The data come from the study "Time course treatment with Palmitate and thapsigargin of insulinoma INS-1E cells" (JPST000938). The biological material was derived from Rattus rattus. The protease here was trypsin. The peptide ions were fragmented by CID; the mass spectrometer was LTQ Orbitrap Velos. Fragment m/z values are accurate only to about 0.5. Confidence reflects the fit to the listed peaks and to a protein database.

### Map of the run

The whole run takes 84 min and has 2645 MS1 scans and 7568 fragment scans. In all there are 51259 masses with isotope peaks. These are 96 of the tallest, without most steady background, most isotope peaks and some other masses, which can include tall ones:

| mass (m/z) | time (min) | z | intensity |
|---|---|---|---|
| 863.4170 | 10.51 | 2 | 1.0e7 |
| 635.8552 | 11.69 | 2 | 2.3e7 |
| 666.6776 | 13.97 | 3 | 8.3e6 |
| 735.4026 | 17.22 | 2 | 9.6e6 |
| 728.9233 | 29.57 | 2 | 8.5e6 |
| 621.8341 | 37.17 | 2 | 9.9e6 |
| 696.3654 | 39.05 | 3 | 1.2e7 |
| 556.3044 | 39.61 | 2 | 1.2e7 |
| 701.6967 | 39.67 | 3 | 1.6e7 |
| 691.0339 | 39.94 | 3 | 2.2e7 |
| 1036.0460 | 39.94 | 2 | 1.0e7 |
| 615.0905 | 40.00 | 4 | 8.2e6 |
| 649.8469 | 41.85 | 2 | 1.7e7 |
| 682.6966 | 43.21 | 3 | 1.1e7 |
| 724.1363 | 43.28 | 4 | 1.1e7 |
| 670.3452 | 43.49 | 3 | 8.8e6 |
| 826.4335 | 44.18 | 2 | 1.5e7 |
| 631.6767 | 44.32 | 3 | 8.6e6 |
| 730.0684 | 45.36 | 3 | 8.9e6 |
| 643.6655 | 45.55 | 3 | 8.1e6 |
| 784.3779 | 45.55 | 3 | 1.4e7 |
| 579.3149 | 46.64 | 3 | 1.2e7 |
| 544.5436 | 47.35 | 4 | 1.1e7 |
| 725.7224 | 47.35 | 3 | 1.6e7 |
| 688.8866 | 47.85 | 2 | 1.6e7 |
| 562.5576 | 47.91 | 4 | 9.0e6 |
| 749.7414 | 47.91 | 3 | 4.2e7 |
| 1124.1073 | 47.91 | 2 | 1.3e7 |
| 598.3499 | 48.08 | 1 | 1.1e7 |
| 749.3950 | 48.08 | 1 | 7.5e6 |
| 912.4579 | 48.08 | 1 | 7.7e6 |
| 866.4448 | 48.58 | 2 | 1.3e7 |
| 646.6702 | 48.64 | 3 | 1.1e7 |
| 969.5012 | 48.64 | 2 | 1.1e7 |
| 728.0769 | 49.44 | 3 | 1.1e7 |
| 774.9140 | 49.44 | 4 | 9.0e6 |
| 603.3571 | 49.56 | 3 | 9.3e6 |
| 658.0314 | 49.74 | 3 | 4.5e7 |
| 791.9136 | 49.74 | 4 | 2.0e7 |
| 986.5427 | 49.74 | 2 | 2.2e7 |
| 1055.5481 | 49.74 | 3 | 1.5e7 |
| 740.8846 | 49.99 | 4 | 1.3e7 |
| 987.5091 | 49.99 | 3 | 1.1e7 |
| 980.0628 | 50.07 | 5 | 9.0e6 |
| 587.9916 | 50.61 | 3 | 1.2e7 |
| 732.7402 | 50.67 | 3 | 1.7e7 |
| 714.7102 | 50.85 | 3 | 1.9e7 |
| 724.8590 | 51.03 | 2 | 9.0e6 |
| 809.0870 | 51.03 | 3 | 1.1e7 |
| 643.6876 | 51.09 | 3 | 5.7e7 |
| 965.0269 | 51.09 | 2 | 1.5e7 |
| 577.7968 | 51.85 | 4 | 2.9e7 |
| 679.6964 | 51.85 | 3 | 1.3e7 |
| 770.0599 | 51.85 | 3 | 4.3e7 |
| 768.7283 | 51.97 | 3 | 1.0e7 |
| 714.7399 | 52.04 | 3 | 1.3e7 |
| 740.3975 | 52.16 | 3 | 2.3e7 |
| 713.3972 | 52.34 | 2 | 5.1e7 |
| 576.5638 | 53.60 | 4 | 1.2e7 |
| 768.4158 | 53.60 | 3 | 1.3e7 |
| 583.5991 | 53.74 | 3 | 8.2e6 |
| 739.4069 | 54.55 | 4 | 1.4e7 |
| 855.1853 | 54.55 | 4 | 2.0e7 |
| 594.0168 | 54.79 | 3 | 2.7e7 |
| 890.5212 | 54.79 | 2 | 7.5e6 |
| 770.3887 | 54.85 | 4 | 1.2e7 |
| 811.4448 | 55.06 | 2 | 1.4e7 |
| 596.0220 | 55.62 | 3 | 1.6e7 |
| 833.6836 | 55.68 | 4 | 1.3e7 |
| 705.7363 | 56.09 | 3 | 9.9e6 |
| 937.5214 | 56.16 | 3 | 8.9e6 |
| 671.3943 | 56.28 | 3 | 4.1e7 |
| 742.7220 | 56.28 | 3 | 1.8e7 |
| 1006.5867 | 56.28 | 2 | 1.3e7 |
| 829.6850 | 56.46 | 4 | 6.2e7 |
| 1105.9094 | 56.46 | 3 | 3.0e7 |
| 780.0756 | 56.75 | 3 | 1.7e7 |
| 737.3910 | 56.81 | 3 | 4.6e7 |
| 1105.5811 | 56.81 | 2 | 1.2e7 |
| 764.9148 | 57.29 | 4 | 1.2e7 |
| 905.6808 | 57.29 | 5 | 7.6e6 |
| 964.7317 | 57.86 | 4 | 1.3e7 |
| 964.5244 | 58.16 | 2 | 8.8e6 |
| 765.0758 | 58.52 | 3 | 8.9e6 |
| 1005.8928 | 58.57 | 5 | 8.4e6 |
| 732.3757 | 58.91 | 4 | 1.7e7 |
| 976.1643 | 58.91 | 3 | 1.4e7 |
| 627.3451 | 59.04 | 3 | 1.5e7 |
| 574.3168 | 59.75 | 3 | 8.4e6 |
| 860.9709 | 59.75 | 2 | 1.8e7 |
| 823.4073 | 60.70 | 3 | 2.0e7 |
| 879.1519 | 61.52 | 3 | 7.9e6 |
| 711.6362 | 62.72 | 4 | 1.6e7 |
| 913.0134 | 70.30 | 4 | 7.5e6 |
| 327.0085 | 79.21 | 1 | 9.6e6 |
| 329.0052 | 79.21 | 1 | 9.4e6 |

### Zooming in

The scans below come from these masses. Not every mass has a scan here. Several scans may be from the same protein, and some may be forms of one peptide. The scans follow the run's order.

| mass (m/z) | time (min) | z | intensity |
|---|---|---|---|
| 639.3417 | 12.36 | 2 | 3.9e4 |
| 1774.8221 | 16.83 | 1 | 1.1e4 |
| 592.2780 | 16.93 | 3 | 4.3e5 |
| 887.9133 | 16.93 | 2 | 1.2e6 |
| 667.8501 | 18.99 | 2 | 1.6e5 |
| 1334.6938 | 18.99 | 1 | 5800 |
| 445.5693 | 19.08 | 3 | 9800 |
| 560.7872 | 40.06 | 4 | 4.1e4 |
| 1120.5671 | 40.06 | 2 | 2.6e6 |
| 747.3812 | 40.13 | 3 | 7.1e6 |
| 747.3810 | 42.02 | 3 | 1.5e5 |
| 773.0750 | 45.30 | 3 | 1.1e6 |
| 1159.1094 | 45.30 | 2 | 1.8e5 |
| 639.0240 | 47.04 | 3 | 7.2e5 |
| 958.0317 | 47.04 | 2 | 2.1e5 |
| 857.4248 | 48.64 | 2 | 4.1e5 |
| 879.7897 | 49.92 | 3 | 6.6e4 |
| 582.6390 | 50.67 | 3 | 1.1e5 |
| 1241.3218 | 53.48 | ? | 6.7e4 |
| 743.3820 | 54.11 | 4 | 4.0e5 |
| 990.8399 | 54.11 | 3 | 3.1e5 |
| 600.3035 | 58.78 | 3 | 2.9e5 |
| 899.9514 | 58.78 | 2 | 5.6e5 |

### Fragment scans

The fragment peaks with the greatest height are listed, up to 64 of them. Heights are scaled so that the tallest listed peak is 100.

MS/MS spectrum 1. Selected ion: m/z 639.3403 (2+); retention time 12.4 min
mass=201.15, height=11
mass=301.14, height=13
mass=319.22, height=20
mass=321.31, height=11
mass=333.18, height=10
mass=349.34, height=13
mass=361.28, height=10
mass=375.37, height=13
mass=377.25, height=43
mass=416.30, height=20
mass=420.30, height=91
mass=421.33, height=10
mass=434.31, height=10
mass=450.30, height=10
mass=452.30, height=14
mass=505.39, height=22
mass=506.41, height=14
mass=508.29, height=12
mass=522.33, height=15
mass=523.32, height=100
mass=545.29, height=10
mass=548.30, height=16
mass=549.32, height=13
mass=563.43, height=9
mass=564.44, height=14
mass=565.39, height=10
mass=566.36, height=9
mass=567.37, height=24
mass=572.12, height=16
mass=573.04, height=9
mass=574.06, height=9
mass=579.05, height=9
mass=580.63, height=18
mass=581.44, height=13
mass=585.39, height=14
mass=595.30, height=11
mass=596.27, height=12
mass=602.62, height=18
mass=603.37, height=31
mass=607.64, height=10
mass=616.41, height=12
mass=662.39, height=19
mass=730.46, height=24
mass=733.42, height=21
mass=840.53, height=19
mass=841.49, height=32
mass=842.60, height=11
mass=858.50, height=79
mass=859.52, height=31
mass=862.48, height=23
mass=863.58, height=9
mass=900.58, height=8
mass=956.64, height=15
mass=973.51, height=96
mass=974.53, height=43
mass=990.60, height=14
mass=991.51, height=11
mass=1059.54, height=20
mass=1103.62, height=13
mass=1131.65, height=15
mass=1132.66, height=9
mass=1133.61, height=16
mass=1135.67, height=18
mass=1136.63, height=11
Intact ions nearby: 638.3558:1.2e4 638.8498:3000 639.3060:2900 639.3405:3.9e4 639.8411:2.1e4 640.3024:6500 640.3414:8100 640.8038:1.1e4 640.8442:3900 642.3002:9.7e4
Proposed peptide: [iTRAQ8plex]-DQNAEQIR
Reliability: almost certain, 99%
Protein: SEC63 homolog, protein translocation regulator (Sec63, A0A8I5ZYJ9, Rattus norvegicus)
Fragment matches: 416.30 -> y3, 420.30 -> b1, 421.33 -> b1 M+1, 545.29 -> y4, 548.30 -> b2, 616.41 -> y5, 662.39 -> b3, 730.46 -> y6, 733.42 -> b4, 841.49 -> y7-NH3, 842.60 -> y7-NH3 M+1, 858.50 -> y7, 859.52 -> y7 M+1, 862.48 -> b5, 863.58 -> b5 M+1, 973.51 -> b6-NH3, 974.53 -> b6-NH3 M+1, 990.60 -> b6, 991.51 -> b6 M+1, 1103.62 -> b7

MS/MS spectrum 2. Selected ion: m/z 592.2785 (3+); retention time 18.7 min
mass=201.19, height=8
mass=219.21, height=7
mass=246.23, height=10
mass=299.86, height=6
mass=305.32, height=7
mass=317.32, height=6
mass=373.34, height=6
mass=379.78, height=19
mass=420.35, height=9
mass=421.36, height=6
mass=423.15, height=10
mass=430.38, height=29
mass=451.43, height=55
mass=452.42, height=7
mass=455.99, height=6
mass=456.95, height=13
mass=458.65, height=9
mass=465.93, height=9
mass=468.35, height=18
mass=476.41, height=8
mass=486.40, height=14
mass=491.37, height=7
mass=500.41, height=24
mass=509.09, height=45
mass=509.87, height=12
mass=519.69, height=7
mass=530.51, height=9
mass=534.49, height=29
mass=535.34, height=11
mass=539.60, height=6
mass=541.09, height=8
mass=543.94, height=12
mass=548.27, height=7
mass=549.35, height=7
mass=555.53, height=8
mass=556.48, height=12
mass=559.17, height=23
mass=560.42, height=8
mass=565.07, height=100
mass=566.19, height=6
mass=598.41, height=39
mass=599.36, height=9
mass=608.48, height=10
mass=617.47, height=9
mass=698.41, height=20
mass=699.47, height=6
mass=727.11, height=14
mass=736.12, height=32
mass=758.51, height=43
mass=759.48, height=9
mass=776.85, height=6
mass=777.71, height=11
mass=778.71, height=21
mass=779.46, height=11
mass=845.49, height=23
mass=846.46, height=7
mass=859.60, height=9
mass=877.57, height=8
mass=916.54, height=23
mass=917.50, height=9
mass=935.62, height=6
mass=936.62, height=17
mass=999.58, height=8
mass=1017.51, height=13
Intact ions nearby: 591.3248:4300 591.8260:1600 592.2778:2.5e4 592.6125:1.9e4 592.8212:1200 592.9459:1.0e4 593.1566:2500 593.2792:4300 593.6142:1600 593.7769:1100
Proposed peptide: [iTRAQ8plex]-YDDM[Oxidation]ATC[Carbamidomethyl]M[Oxidation]K[iTRAQ8plex]
Reliability: almost certain, 99%
Protein: 14-3-3 protein theta (Ywhaq, P68255, Rattus norvegicus)
Fragment matches: 299.86 -> y2^2+, 379.78 -> y3^2+, 423.15 -> b4^2+, 430.38 -> y4^2+, 451.43 -> y1, 452.42 -> y1 M+1, 456.95 -> y5-H2O^2+, 458.65 -> b5^2+, 465.93 -> y5^2+, 468.35 -> b1, 500.41 -> b6-H2O^2+, 509.09 -> b6^2+, 530.51 -> y6-H2O^2+, 539.60 -> y6^2+, 598.41 -> y2, 599.36 -> y2 M+1, 698.41 -> b3, 699.47 -> b3 M+1, 758.51 -> y3, 759.48 -> y3 M+1, 845.49 -> b4, 846.46 -> b4 M+1, 859.60 -> y4, 916.54 -> b5, 917.50 -> b5 M+1, 999.58 -> b6-H2O, 1017.51 -> b6

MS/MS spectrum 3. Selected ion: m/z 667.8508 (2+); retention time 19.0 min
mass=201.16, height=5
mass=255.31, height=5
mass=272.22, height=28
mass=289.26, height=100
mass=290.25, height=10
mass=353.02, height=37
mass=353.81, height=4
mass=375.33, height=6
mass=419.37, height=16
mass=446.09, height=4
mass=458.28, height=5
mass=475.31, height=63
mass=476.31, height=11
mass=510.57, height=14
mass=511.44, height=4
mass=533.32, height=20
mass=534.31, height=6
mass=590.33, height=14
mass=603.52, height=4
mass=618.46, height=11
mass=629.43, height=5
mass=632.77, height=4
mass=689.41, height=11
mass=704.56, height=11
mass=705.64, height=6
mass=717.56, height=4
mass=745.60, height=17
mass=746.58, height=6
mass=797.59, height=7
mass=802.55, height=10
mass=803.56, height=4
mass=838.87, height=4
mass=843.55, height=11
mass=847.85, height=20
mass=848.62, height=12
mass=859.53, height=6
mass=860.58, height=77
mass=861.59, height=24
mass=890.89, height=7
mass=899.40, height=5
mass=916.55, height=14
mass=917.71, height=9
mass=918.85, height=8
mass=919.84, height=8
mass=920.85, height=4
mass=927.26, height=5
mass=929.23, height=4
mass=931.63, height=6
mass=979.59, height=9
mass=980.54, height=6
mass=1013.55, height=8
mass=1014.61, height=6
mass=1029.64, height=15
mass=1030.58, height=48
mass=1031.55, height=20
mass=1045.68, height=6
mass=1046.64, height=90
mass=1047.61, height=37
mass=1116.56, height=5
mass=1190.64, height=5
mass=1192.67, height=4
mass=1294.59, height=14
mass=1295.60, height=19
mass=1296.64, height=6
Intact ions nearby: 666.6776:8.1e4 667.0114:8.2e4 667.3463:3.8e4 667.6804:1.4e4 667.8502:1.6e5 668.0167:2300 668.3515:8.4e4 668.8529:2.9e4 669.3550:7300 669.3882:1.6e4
Proposed peptide: [iTRAQ8plex]-NNLVDADNR
Reliability: almost certain, 99%
Protein: Eukaryotic translation initiation factor 2D (Eif2d, Q5PPG7, Rattus norvegicus)
Fragment matches: 272.22 -> y2-NH3, 289.26 -> y2, 419.37 -> b1, 458.28 -> y4-NH3, 475.31 -> y4, 476.31 -> y4 M+1, 533.32 -> b2, 534.31 -> b2 M+1, 590.33 -> y5, 618.46 -> a3, 629.43 -> b3-NH3, 689.41 -> y6, 717.56 -> a4, 745.60 -> b4, 746.58 -> b4 M+1, 802.55 -> y7, 803.56 -> y7 M+1, 843.55 -> b5-NH3, 860.58 -> b5, 861.59 -> b5 M+1, 916.55 -> y8, 917.71 -> y8 M+1, 931.63 -> b6, 1029.64 -> b7-NH3, 1046.64 -> b7, 1047.61 -> b7 M+1

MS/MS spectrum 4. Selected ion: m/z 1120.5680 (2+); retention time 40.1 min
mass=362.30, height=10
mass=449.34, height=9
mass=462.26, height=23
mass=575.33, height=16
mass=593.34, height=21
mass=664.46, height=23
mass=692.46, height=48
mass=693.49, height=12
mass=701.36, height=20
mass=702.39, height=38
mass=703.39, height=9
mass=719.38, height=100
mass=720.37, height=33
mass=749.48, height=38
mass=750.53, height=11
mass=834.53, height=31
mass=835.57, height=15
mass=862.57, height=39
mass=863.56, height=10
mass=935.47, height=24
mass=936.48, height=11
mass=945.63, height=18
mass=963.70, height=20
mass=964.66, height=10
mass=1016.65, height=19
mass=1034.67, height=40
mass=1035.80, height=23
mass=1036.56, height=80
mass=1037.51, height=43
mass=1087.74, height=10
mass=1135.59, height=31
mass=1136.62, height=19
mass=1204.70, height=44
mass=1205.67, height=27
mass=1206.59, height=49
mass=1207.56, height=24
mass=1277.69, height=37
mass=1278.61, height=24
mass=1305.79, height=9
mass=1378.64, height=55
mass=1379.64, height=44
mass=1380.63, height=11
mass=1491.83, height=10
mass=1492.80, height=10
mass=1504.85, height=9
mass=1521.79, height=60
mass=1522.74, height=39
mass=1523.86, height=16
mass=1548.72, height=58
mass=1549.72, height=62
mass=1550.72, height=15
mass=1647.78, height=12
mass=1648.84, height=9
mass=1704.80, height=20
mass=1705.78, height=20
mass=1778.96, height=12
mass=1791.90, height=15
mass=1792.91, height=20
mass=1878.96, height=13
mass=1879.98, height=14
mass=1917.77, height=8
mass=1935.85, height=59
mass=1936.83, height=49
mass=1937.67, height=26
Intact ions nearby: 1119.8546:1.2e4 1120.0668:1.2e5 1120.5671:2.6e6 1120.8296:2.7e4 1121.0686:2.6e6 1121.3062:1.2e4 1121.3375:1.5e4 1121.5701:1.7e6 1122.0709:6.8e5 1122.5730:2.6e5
Proposed peptide: [iTRAQ8plex]-GSSGVGLTAAVTTDQETGER
Reliability: almost certain, 99%
Protein: DNA replication licensing factor MCM3 (Mcm3, D3ZFP4, Rattus norvegicus)
Fragment matches: 362.30 -> b1, 449.34 -> b2, 462.26 -> y4, 575.33 -> b4-H2O, 593.34 -> b4, 664.46 -> a5, 692.46 -> b5, 693.49 -> b5 M+1, 701.36 -> y6-H2O, 702.39 -> y6-NH3, 703.39 -> y6-NH3 M+1, 719.38 -> y6, 720.37 -> y6 M+1, 749.48 -> b6, 750.53 -> b6 M+1, 834.53 -> y7 or a7, 862.57 -> b7, 863.56 -> b7 M+1, 935.47 -> y8, 936.48 -> y8 M+1, 945.63 -> b8-H2O, 963.70 -> b8, 964.66 -> b8 M+1, 1016.65 -> b9-H2O, 1034.67 -> b9, 1035.80 -> b9 M+1, 1036.56 -> y9, 1037.51 -> y9 M+1, 1087.74 -> b10-H2O, 1135.59 -> y10, 1136.62 -> y10 M+1, 1204.70 -> b11, 1205.67 -> b11 M+1, 1206.59 -> y11, 1207.56 -> y11 M+1, 1277.69 -> y12, 1278.61 -> y12 M+1, 1305.79 -> b12, 1378.64 -> y13, 1379.64 -> y13 M+1, 1491.83 -> y14, 1492.80 -> y14 M+1, 1521.79 -> b14, 1522.74 -> b14 M+1, 1548.72 -> y15, 1549.72 -> y15 M+1, 1647.78 -> y16, 1648.84 -> y16 M+1, 1704.80 -> y17, 1705.78 -> y17 M+1, 1778.96 -> b16, 1791.90 -> y18, 1792.91 -> y18 M+1, 1878.96 -> y19

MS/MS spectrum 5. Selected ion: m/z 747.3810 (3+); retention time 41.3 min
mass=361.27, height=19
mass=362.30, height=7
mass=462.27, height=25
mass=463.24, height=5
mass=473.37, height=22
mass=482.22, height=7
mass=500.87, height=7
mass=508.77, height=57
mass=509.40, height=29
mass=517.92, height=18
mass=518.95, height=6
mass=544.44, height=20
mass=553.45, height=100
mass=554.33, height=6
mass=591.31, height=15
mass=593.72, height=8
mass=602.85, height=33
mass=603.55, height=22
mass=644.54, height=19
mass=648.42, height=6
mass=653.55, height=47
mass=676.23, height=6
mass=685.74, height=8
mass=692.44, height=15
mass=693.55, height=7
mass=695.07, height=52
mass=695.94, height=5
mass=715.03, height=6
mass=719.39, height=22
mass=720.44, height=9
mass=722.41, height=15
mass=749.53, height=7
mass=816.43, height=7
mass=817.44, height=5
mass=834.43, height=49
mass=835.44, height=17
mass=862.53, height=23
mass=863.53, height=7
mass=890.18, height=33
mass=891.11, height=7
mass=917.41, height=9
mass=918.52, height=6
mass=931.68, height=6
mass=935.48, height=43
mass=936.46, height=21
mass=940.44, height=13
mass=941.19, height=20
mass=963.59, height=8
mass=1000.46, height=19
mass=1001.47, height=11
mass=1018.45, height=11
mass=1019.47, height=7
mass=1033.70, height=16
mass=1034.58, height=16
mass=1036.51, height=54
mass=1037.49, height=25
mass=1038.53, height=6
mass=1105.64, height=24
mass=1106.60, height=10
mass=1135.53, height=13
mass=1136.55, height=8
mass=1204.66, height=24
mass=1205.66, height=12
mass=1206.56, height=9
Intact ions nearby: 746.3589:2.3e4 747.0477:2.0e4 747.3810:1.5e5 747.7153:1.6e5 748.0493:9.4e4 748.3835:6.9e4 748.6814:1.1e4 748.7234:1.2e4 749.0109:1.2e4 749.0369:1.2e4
Same neutral mass as scan 4, in a different charge state. Shared peaks include that scan's b8, b9, b11, y4, y6, y8, y9 and y10.
Proposed peptide: [iTRAQ8plex]-GSSGVGLTAAVTTDQETGER
Reliability: almost certain, 99%
Protein: DNA replication licensing factor MCM3 (Mcm3, D3ZFP4, Rattus norvegicus)
Fragment matches: 361.27 -> y3, 362.30 -> b1, 462.27 -> y4, 463.24 -> y4 M+1, 544.44 -> b10-H2O^2+, 553.45 -> b10^2+, 591.31 -> y5, 602.85 -> b11^2+, 644.54 -> b12-H2O^2+, 653.55 -> b12^2+, 692.44 -> b5, 693.55 -> b5 M+1, 695.07 -> b13-H2O^2+, 719.39 -> y6, 720.44 -> y6 M+1, 749.53 -> b6, 834.43 -> y7, 835.44 -> y7 M+1, 862.53 -> b7, 863.53 -> b7 M+1, 890.18 -> b16^2+, 917.41 -> y8-H2O, 935.48 -> y8, 936.46 -> y8 M+1, 940.44 -> b17^2+ or y19^2+, 963.59 -> b8, 1018.45 -> y9-H2O, 1033.70 -> b19^2+, 1034.58 -> b9, 1036.51 -> y9, 1037.49 -> y9 M+1, 1105.64 -> b10, 1106.60 -> b10 M+1, 1135.53 -> y10, 1136.55 -> y10 M+1, 1204.66 -> b11, 1205.66 -> b11 M+1

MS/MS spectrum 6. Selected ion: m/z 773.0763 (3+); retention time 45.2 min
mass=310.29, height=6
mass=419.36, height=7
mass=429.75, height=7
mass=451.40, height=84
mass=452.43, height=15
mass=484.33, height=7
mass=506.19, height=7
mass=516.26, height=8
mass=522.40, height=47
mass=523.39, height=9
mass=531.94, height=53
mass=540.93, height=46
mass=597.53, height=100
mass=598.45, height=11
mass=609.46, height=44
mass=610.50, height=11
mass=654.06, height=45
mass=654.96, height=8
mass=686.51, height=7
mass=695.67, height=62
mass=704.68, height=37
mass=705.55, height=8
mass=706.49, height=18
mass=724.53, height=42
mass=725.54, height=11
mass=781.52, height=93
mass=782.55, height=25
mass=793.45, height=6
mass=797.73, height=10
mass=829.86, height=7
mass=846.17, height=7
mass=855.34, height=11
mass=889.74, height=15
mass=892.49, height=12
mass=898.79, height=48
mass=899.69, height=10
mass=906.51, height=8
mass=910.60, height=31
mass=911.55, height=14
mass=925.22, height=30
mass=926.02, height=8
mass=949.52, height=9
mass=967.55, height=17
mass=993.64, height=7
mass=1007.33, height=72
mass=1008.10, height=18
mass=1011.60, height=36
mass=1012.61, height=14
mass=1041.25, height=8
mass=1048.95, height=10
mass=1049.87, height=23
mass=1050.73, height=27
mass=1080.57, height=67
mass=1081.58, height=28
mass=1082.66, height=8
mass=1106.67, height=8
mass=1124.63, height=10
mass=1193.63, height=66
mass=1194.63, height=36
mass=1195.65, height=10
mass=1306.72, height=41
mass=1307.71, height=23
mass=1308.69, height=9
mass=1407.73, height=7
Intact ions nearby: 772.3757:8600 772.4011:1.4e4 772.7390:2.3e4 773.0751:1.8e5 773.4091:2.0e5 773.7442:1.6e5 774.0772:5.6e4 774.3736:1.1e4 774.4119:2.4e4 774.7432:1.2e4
Proposed peptide: [iTRAQ8plex]-NSAEC[Carbamidomethyl]TLILTEGDSAK[iTRAQ8plex]
Reliability: almost certain, 99%
Protein: DNA topoisomerase 2 (Top2a, A0A8I6ADA9, Rattus norvegicus)
Fragment matches: 419.36 -> b1, 451.40 -> y1, 452.43 -> y1 M+1, 484.33 -> b6^2+, 522.40 -> y2, 523.39 -> y2 M+1, 597.53 -> b8^2+, 609.46 -> y3, 610.50 -> y3 M+1, 654.06 -> b9^2+, 695.67 -> b10-H2O^2+, 704.68 -> b10^2+, 706.49 -> b4 or y4-H2O, 724.53 -> y4, 725.54 -> y4 M+1, 781.52 -> y5, 782.55 -> y5 M+1, 797.73 -> b12^2+ or y12-H2O^2+, 846.17 -> b13-H2O^2+, 855.34 -> b13^2+, 889.74 -> b14-H2O^2+, 892.49 -> y6-H2O, 898.79 -> b14^2+, 906.51 -> y14^2+, 910.60 -> y6, 911.55 -> y6 M+1, 925.22 -> b15-H2O^2+, 949.52 -> b6-H2O, 967.55 -> b6, 993.64 -> y7-H2O, 1011.60 -> y7, 1012.61 -> y7 M+1, 1080.57 -> b7, 1081.58 -> b7 M+1, 1106.67 -> y8-H2O, 1124.63 -> y8, 1193.63 -> b8, 1194.63 -> b8 M+1, 1306.72 -> b9, 1307.71 -> b9 M+1, 1407.73 -> b10

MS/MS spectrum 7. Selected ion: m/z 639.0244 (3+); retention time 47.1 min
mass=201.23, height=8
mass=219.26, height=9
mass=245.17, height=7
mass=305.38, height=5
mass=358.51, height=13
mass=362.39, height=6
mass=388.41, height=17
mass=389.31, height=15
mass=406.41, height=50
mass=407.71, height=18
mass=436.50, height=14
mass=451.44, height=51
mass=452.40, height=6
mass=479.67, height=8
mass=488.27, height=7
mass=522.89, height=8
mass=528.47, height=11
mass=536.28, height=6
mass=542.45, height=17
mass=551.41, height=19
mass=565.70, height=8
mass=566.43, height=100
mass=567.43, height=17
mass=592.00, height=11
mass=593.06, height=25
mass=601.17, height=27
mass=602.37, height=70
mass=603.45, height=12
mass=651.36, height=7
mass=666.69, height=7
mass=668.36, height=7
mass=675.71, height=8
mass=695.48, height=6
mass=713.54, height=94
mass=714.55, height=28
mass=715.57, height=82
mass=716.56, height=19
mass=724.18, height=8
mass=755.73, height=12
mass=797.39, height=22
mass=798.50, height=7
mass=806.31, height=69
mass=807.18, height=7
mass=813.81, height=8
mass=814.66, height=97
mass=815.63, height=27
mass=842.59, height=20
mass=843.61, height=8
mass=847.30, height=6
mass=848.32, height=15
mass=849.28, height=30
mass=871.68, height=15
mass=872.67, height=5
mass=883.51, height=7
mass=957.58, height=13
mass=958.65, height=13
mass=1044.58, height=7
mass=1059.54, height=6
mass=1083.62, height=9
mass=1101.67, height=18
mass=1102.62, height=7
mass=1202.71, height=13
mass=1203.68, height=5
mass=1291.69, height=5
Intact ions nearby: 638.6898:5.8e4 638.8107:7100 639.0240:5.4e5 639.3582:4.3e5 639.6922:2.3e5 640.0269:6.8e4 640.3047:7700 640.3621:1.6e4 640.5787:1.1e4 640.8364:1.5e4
Proposed peptide: [iTRAQ8plex]-TPVLVGSDEFDK[iTRAQ8plex]
Reliability: almost certain, 99%
Protein: Eukaryotic translation initiation factor 2-alpha kinase 3 (Eif2ak3, Q9Z1Z1, Rattus norvegicus)
Fragment matches: 358.51 -> b4^2+, 406.41 -> b1, 436.50 -> b6^2+, 451.44 -> y1, 452.40 -> y1 M+1, 479.67 -> y5^2+ or b7^2+, 522.89 -> y6^2+, 528.47 -> b8-H2O^2+, 542.45 -> y7-H2O^2+, 551.41 -> y7^2+, 566.43 -> y2, 567.43 -> y2 M+1, 592.00 -> y8-H2O^2+, 593.06 -> b9-H2O^2+, 601.17 -> y8^2+, 666.69 -> b10-H2O^2+, 675.71 -> b10^2+, 695.48 -> y3-H2O, 713.54 -> y3, 714.55 -> y3 M+1, 715.57 -> b4, 716.56 -> b4 M+1, 724.18 -> b11-H2O^2+, 755.73 -> y11^2+, 814.66 -> b5, 815.63 -> b5 M+1, 842.59 -> y4, 843.61 -> y4 M+1, 871.68 -> b6, 872.67 -> b6 M+1, 957.58 -> y5, 958.65 -> b7, 1044.58 -> y6, 1083.62 -> y7-H2O, 1101.67 -> y7, 1102.62 -> y7 M+1, 1202.71 -> b9, 1203.68 -> b9 M+1

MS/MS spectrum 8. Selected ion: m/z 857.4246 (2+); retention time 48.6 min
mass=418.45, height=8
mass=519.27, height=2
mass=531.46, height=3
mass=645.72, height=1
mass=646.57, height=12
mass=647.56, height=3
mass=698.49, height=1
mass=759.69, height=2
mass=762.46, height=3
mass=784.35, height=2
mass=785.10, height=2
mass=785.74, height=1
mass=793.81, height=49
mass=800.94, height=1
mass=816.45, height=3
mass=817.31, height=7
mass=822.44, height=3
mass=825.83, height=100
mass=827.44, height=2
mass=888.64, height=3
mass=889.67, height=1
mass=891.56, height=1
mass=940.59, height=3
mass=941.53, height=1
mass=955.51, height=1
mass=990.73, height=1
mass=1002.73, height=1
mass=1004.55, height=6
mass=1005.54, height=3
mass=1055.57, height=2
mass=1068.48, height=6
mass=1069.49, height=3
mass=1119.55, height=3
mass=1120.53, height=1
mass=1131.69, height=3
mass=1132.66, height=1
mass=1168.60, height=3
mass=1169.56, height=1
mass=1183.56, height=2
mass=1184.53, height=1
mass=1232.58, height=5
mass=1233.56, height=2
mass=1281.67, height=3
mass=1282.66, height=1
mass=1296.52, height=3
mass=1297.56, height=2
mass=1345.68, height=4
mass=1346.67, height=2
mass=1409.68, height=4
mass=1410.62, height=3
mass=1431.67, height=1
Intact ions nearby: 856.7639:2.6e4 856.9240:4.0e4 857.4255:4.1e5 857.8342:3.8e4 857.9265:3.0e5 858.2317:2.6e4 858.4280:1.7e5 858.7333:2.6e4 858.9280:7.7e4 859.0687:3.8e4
Proposed peptide: [iTRAQ8plex]-LLDLENENM[Oxidation]M[Oxidation]R
Reliability: almost certain, 99%
Protein: Formin-like 3 (Fmnl3, A0A8I6A3S6, Rattus norvegicus)
Fragment matches: 418.45 -> b1, 531.46 -> b2, 646.57 -> b3, 647.56 -> b3 M+1, 759.69 -> b4, 888.64 -> b5, 889.67 -> b5 M+1, 1068.48 -> y8, 1069.49 -> y8 M+1, 1131.69 -> b7, 1132.66 -> b7 M+1, 1183.56 -> y9, 1184.53 -> y9 M+1, 1296.52 -> y10, 1297.56 -> y10 M+1

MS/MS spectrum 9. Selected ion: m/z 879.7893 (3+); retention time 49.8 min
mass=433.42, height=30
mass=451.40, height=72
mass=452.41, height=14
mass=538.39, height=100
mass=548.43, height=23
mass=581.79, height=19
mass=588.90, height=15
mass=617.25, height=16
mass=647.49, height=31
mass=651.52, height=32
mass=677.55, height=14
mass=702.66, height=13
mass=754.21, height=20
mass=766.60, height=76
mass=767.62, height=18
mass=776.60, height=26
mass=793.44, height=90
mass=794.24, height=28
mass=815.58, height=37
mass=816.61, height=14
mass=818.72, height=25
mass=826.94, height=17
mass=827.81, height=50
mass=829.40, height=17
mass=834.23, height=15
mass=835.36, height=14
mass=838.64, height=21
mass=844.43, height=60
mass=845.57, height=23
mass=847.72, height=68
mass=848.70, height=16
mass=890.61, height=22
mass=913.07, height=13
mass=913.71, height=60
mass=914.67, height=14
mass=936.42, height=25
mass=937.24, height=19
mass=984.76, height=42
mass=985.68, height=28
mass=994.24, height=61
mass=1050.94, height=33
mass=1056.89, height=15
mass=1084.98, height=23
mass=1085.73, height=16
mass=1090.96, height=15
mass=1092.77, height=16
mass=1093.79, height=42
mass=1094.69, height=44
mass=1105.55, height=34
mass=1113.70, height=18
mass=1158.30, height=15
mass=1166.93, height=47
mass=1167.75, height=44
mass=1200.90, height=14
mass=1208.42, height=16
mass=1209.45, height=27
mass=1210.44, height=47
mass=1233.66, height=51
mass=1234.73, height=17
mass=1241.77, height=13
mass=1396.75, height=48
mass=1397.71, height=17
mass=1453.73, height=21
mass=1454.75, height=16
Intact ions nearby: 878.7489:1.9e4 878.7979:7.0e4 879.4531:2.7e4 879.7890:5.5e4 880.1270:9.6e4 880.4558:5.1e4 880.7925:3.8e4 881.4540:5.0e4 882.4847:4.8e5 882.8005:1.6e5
Proposed peptide: [iTRAQ8plex]-QTIENSQGAYQEAFDISK[iTRAQ8plex]
Reliability: almost certain, 99%
Protein: 14-3-3 protein theta (Ywhaq, P68255, Rattus norvegicus)
Fragment matches: 433.42 -> b1 or y1-H2O, 451.40 -> y1, 452.41 -> y1 M+1, 538.39 -> y2, 647.49 -> b3, 651.52 -> y3, 754.21 -> b11-H2O^2+, 766.60 -> y4, 767.62 -> y4 M+1, 776.60 -> b4, 818.72 -> b12-H2O^2+, 827.81 -> b12^2+, 890.61 -> b5, 913.71 -> y5, 914.67 -> y5 M+1, 936.42 -> b14^2+, 984.76 -> y6, 985.68 -> y6 M+1, 994.24 -> b15^2+, 1050.94 -> b16^2+, 1105.55 -> b7, 1113.70 -> y7, 1233.66 -> b9, 1234.73 -> b9 M+1, 1241.77 -> y8, 1396.75 -> b10, 1397.71 -> b10 M+1

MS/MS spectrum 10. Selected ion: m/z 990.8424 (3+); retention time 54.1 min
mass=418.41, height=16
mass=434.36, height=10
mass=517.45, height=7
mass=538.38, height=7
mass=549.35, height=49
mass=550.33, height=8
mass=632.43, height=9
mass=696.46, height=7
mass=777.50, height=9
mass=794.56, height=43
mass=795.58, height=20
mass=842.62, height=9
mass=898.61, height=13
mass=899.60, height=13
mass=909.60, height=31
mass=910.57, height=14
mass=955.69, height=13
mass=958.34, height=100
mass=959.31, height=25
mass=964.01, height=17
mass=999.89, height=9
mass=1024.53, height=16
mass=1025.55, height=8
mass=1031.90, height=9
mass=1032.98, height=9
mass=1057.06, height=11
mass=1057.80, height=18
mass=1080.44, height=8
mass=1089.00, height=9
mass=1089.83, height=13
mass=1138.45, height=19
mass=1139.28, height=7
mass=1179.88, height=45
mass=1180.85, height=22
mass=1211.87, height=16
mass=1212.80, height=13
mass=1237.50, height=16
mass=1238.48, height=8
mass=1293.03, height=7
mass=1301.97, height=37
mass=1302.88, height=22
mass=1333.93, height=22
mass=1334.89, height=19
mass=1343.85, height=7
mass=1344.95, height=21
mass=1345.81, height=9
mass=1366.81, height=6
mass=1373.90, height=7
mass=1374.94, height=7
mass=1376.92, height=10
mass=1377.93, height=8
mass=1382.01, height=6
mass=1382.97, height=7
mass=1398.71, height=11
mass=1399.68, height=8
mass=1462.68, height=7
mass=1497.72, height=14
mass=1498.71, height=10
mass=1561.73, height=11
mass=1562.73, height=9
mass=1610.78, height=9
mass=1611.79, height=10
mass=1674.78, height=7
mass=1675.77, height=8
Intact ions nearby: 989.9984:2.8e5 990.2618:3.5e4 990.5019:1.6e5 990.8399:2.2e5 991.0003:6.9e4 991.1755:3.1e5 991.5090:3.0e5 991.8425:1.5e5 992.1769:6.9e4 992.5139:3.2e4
Proposed peptide: [iTRAQ8plex]-EDM[Oxidation]PIINSFFK[iTRAQ8plex]DDQQSLYR
Reliability: almost certain, 99%
Protein: MIA SH3 domain ER export factor 3 (Mia3, A0ABK0LMS4, Rattus norvegicus)
Fragment matches: 434.36 -> b1, 538.38 -> y4, 549.35 -> b2, 550.33 -> b2 M+1, 696.46 -> b3, 777.50 -> y6-NH3, 794.56 -> y6, 795.58 -> y6 M+1, 909.60 -> y7, 910.57 -> y7 M+1, 1024.53 -> y8, 1025.55 -> y8 M+1, 1031.90 -> b12^2+, 1089.00 -> b13^2+, 1089.83 -> y15^2+, 1138.45 -> y16^2+, 1211.87 -> y17^2+, 1398.71 -> b18^2+

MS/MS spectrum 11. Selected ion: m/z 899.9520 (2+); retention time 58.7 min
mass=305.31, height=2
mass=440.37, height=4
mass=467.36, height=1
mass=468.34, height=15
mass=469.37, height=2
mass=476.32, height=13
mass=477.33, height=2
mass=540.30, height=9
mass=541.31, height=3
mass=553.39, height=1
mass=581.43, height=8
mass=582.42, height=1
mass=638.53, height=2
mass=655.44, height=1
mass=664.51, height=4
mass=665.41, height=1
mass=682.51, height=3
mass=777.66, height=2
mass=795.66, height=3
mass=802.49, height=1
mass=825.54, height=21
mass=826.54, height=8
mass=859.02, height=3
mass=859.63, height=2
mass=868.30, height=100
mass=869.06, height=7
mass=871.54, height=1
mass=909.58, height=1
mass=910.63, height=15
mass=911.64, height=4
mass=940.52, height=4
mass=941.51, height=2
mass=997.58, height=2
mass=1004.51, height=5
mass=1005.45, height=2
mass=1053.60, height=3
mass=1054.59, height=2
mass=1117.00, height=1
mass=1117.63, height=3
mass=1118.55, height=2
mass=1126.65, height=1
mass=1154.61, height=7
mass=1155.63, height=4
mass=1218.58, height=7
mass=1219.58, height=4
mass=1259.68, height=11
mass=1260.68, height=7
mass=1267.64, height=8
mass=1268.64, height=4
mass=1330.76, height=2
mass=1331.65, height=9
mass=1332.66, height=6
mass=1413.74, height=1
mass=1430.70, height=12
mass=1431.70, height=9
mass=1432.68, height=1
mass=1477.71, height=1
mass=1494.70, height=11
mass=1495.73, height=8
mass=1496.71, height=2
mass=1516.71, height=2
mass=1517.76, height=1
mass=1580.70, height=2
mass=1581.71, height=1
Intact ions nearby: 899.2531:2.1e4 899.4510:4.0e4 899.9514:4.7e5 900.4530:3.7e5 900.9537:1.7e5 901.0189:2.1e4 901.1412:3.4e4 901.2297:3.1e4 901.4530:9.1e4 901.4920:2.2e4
Proposed peptide: [iTRAQ8plex]-YLTLDSFDAM[Oxidation]FR
Reliability: almost certain, 99%
Protein: Cytoplasmic FMR1-interacting protein (Cyfip1, A0ABK0LKV3, Rattus norvegicus)
Fragment matches: 440.37 -> a1, 468.34 -> b1, 540.30 -> y4, 541.31 -> y4 M+1, 553.39 -> a2, 581.43 -> b2, 582.42 -> b2 M+1, 664.51 -> b3-H2O, 665.41 -> b3-H2O M+1, 682.51 -> b3, 777.66 -> b4-H2O, 795.66 -> b4, 910.63 -> b5, 911.64 -> b5 M+1, 997.58 -> b6, 1004.51 -> y8, 1005.45 -> y8 M+1, 1117.63 -> y9, 1118.55 -> y9 M+1, 1126.65 -> b7-H2O, 1218.58 -> y10, 1219.58 -> y10 M+1, 1259.68 -> b8, 1260.68 -> b8 M+1, 1330.76 -> b9, 1331.65 -> y11, 1332.66 -> y11 M+1

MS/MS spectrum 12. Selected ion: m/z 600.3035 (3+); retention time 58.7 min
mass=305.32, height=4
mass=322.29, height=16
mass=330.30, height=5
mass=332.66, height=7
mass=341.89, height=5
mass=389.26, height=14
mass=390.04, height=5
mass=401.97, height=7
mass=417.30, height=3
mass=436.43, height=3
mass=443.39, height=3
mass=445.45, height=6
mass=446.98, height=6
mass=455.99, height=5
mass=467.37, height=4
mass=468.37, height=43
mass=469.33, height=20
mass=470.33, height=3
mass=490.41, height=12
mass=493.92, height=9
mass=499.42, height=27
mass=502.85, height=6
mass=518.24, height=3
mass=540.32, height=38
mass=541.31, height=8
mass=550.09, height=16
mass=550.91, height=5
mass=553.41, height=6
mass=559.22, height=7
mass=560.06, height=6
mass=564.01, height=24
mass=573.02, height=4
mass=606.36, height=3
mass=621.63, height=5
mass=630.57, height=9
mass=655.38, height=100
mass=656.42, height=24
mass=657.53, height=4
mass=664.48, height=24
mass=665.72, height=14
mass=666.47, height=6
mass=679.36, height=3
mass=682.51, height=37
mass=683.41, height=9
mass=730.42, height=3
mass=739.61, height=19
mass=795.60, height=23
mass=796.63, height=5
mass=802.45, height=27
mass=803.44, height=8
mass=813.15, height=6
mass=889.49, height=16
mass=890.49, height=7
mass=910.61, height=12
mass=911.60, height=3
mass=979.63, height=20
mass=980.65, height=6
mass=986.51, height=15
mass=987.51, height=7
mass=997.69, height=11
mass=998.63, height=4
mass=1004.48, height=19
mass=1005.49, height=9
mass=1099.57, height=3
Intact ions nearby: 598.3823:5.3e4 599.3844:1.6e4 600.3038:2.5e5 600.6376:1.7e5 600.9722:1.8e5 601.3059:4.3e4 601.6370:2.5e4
Same neutral mass as scan 11, in a different charge state and at about the same time. Shared peaks include that scan's b1, b3, b4, b5, b6, y4 and y8.
Proposed peptide: [iTRAQ8plex]-YLTLDSFDAM[Oxidation]FR
Reliability: almost certain, 99%
Protein: Cytoplasmic FMR1-interacting protein (Cyfip1, A0ABK0LKV3, Rattus norvegicus)
Fragment matches: 322.29 -> y2, 401.97 -> y6^2+, 445.45 -> y7^2+, 468.37 -> b1, 469.33 -> y3, 470.33 -> y3 M+1, 490.41 -> b6-H2O^2+, 493.92 -> y8-H2O^2+, 499.42 -> b6^2+, 502.85 -> y8^2+, 540.32 -> y4, 541.31 -> y4 M+1, 553.41 -> a2, 564.01 -> b7-H2O^2+, 573.02 -> b7^2+, 630.57 -> b8^2+, 655.38 -> y5, 656.42 -> y5 M+1, 664.48 -> b3-H2O, 682.51 -> b3, 683.41 -> b3 M+1, 730.42 -> b10-H2O^2+, 739.61 -> b10^2+, 795.60 -> b4, 796.63 -> b4 M+1, 802.45 -> y6, 803.44 -> y6 M+1, 813.15 -> b11^2+, 889.49 -> y7, 890.49 -> y7 M+1, 910.61 -> b5, 911.60 -> b5 M+1, 979.63 -> b6-H2O, 980.65 -> b6-H2O M+1, 986.51 -> y8-H2O, 997.69 -> b6, 998.63 -> b6 M+1, 1004.48 -> y8, 1005.49 -> y8 M+1, 1099.57 -> y9-H2O

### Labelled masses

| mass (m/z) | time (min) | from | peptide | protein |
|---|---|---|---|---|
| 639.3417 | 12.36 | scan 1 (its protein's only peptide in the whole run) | [iTRAQ8plex]-DQNAEQIR | Sec63 (rests on one peptide) |
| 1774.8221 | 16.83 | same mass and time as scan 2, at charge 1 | [iTRAQ8plex]-YDDM[Oxidation]ATC[Carbamidomethyl]M[Oxidation]K[iTRAQ8plex] | Ywhaq |
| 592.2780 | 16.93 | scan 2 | [iTRAQ8plex]-YDDM[Oxidation]ATC[Carbamidomethyl]M[Oxidation]K[iTRAQ8plex] | Ywhaq |
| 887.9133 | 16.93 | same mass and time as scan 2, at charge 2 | [iTRAQ8plex]-YDDM[Oxidation]ATC[Carbamidomethyl]M[Oxidation]K[iTRAQ8plex] | Ywhaq |
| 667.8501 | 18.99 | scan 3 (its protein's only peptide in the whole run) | [iTRAQ8plex]-NNLVDADNR | Eif2d (rests on one peptide) |
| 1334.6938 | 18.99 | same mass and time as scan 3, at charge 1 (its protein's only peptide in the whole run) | [iTRAQ8plex]-NNLVDADNR | Eif2d (rests on one peptide) |
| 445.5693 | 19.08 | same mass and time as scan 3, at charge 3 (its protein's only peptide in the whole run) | [iTRAQ8plex]-NNLVDADNR | Eif2d (rests on one peptide) |
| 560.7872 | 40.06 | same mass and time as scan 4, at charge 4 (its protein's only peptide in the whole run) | [iTRAQ8plex]-GSSGVGLTAAVTTDQETGER | Mcm3 (rests on one peptide) |
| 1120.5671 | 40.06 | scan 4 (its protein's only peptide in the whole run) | [iTRAQ8plex]-GSSGVGLTAAVTTDQETGER | Mcm3 (rests on one peptide) |
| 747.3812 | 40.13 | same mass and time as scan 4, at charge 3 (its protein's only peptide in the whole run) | [iTRAQ8plex]-GSSGVGLTAAVTTDQETGER | Mcm3 (rests on one peptide) |
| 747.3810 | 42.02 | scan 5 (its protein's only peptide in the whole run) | [iTRAQ8plex]-GSSGVGLTAAVTTDQETGER | Mcm3 (rests on one peptide) |
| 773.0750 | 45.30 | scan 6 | [iTRAQ8plex]-NSAEC[Carbamidomethyl]TLILTEGDSAK[iTRAQ8plex] | Top2a |
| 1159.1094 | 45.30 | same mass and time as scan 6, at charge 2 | [iTRAQ8plex]-NSAEC[Carbamidomethyl]TLILTEGDSAK[iTRAQ8plex] | Top2a |
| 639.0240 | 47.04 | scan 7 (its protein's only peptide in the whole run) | [iTRAQ8plex]-TPVLVGSDEFDK[iTRAQ8plex] | Eif2ak3 (rests on one peptide) |
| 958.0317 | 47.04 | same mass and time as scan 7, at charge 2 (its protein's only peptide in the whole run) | [iTRAQ8plex]-TPVLVGSDEFDK[iTRAQ8plex] | Eif2ak3 (rests on one peptide) |
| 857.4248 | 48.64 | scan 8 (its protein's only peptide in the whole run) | [iTRAQ8plex]-LLDLENENM[Oxidation]M[Oxidation]R | Fmnl3 (rests on one peptide) |
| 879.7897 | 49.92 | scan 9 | [iTRAQ8plex]-QTIENSQGAYQEAFDISK[iTRAQ8plex] | Ywhaq |
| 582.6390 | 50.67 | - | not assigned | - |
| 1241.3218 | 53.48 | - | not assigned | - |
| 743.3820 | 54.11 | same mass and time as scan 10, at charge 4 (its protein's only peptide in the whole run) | [iTRAQ8plex]-EDM[Oxidation]PIINSFFK[iTRAQ8plex]DDQQSLYR | Mia3 (rests on one peptide) |
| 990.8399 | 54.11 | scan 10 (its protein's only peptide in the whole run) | [iTRAQ8plex]-EDM[Oxidation]PIINSFFK[iTRAQ8plex]DDQQSLYR | Mia3 (rests on one peptide) |
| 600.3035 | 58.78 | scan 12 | [iTRAQ8plex]-YLTLDSFDAM[Oxidation]FR | Cyfip1 |
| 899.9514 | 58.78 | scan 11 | [iTRAQ8plex]-YLTLDSFDAM[Oxidation]FR | Cyfip1 |

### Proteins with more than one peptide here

- Scans 2 and 9: 2 peptides of 14-3-3 protein theta (Ywhaq, P68255, Rattus norvegicus). These scans cover residues 19-27 and 140-157 of its 245 residues.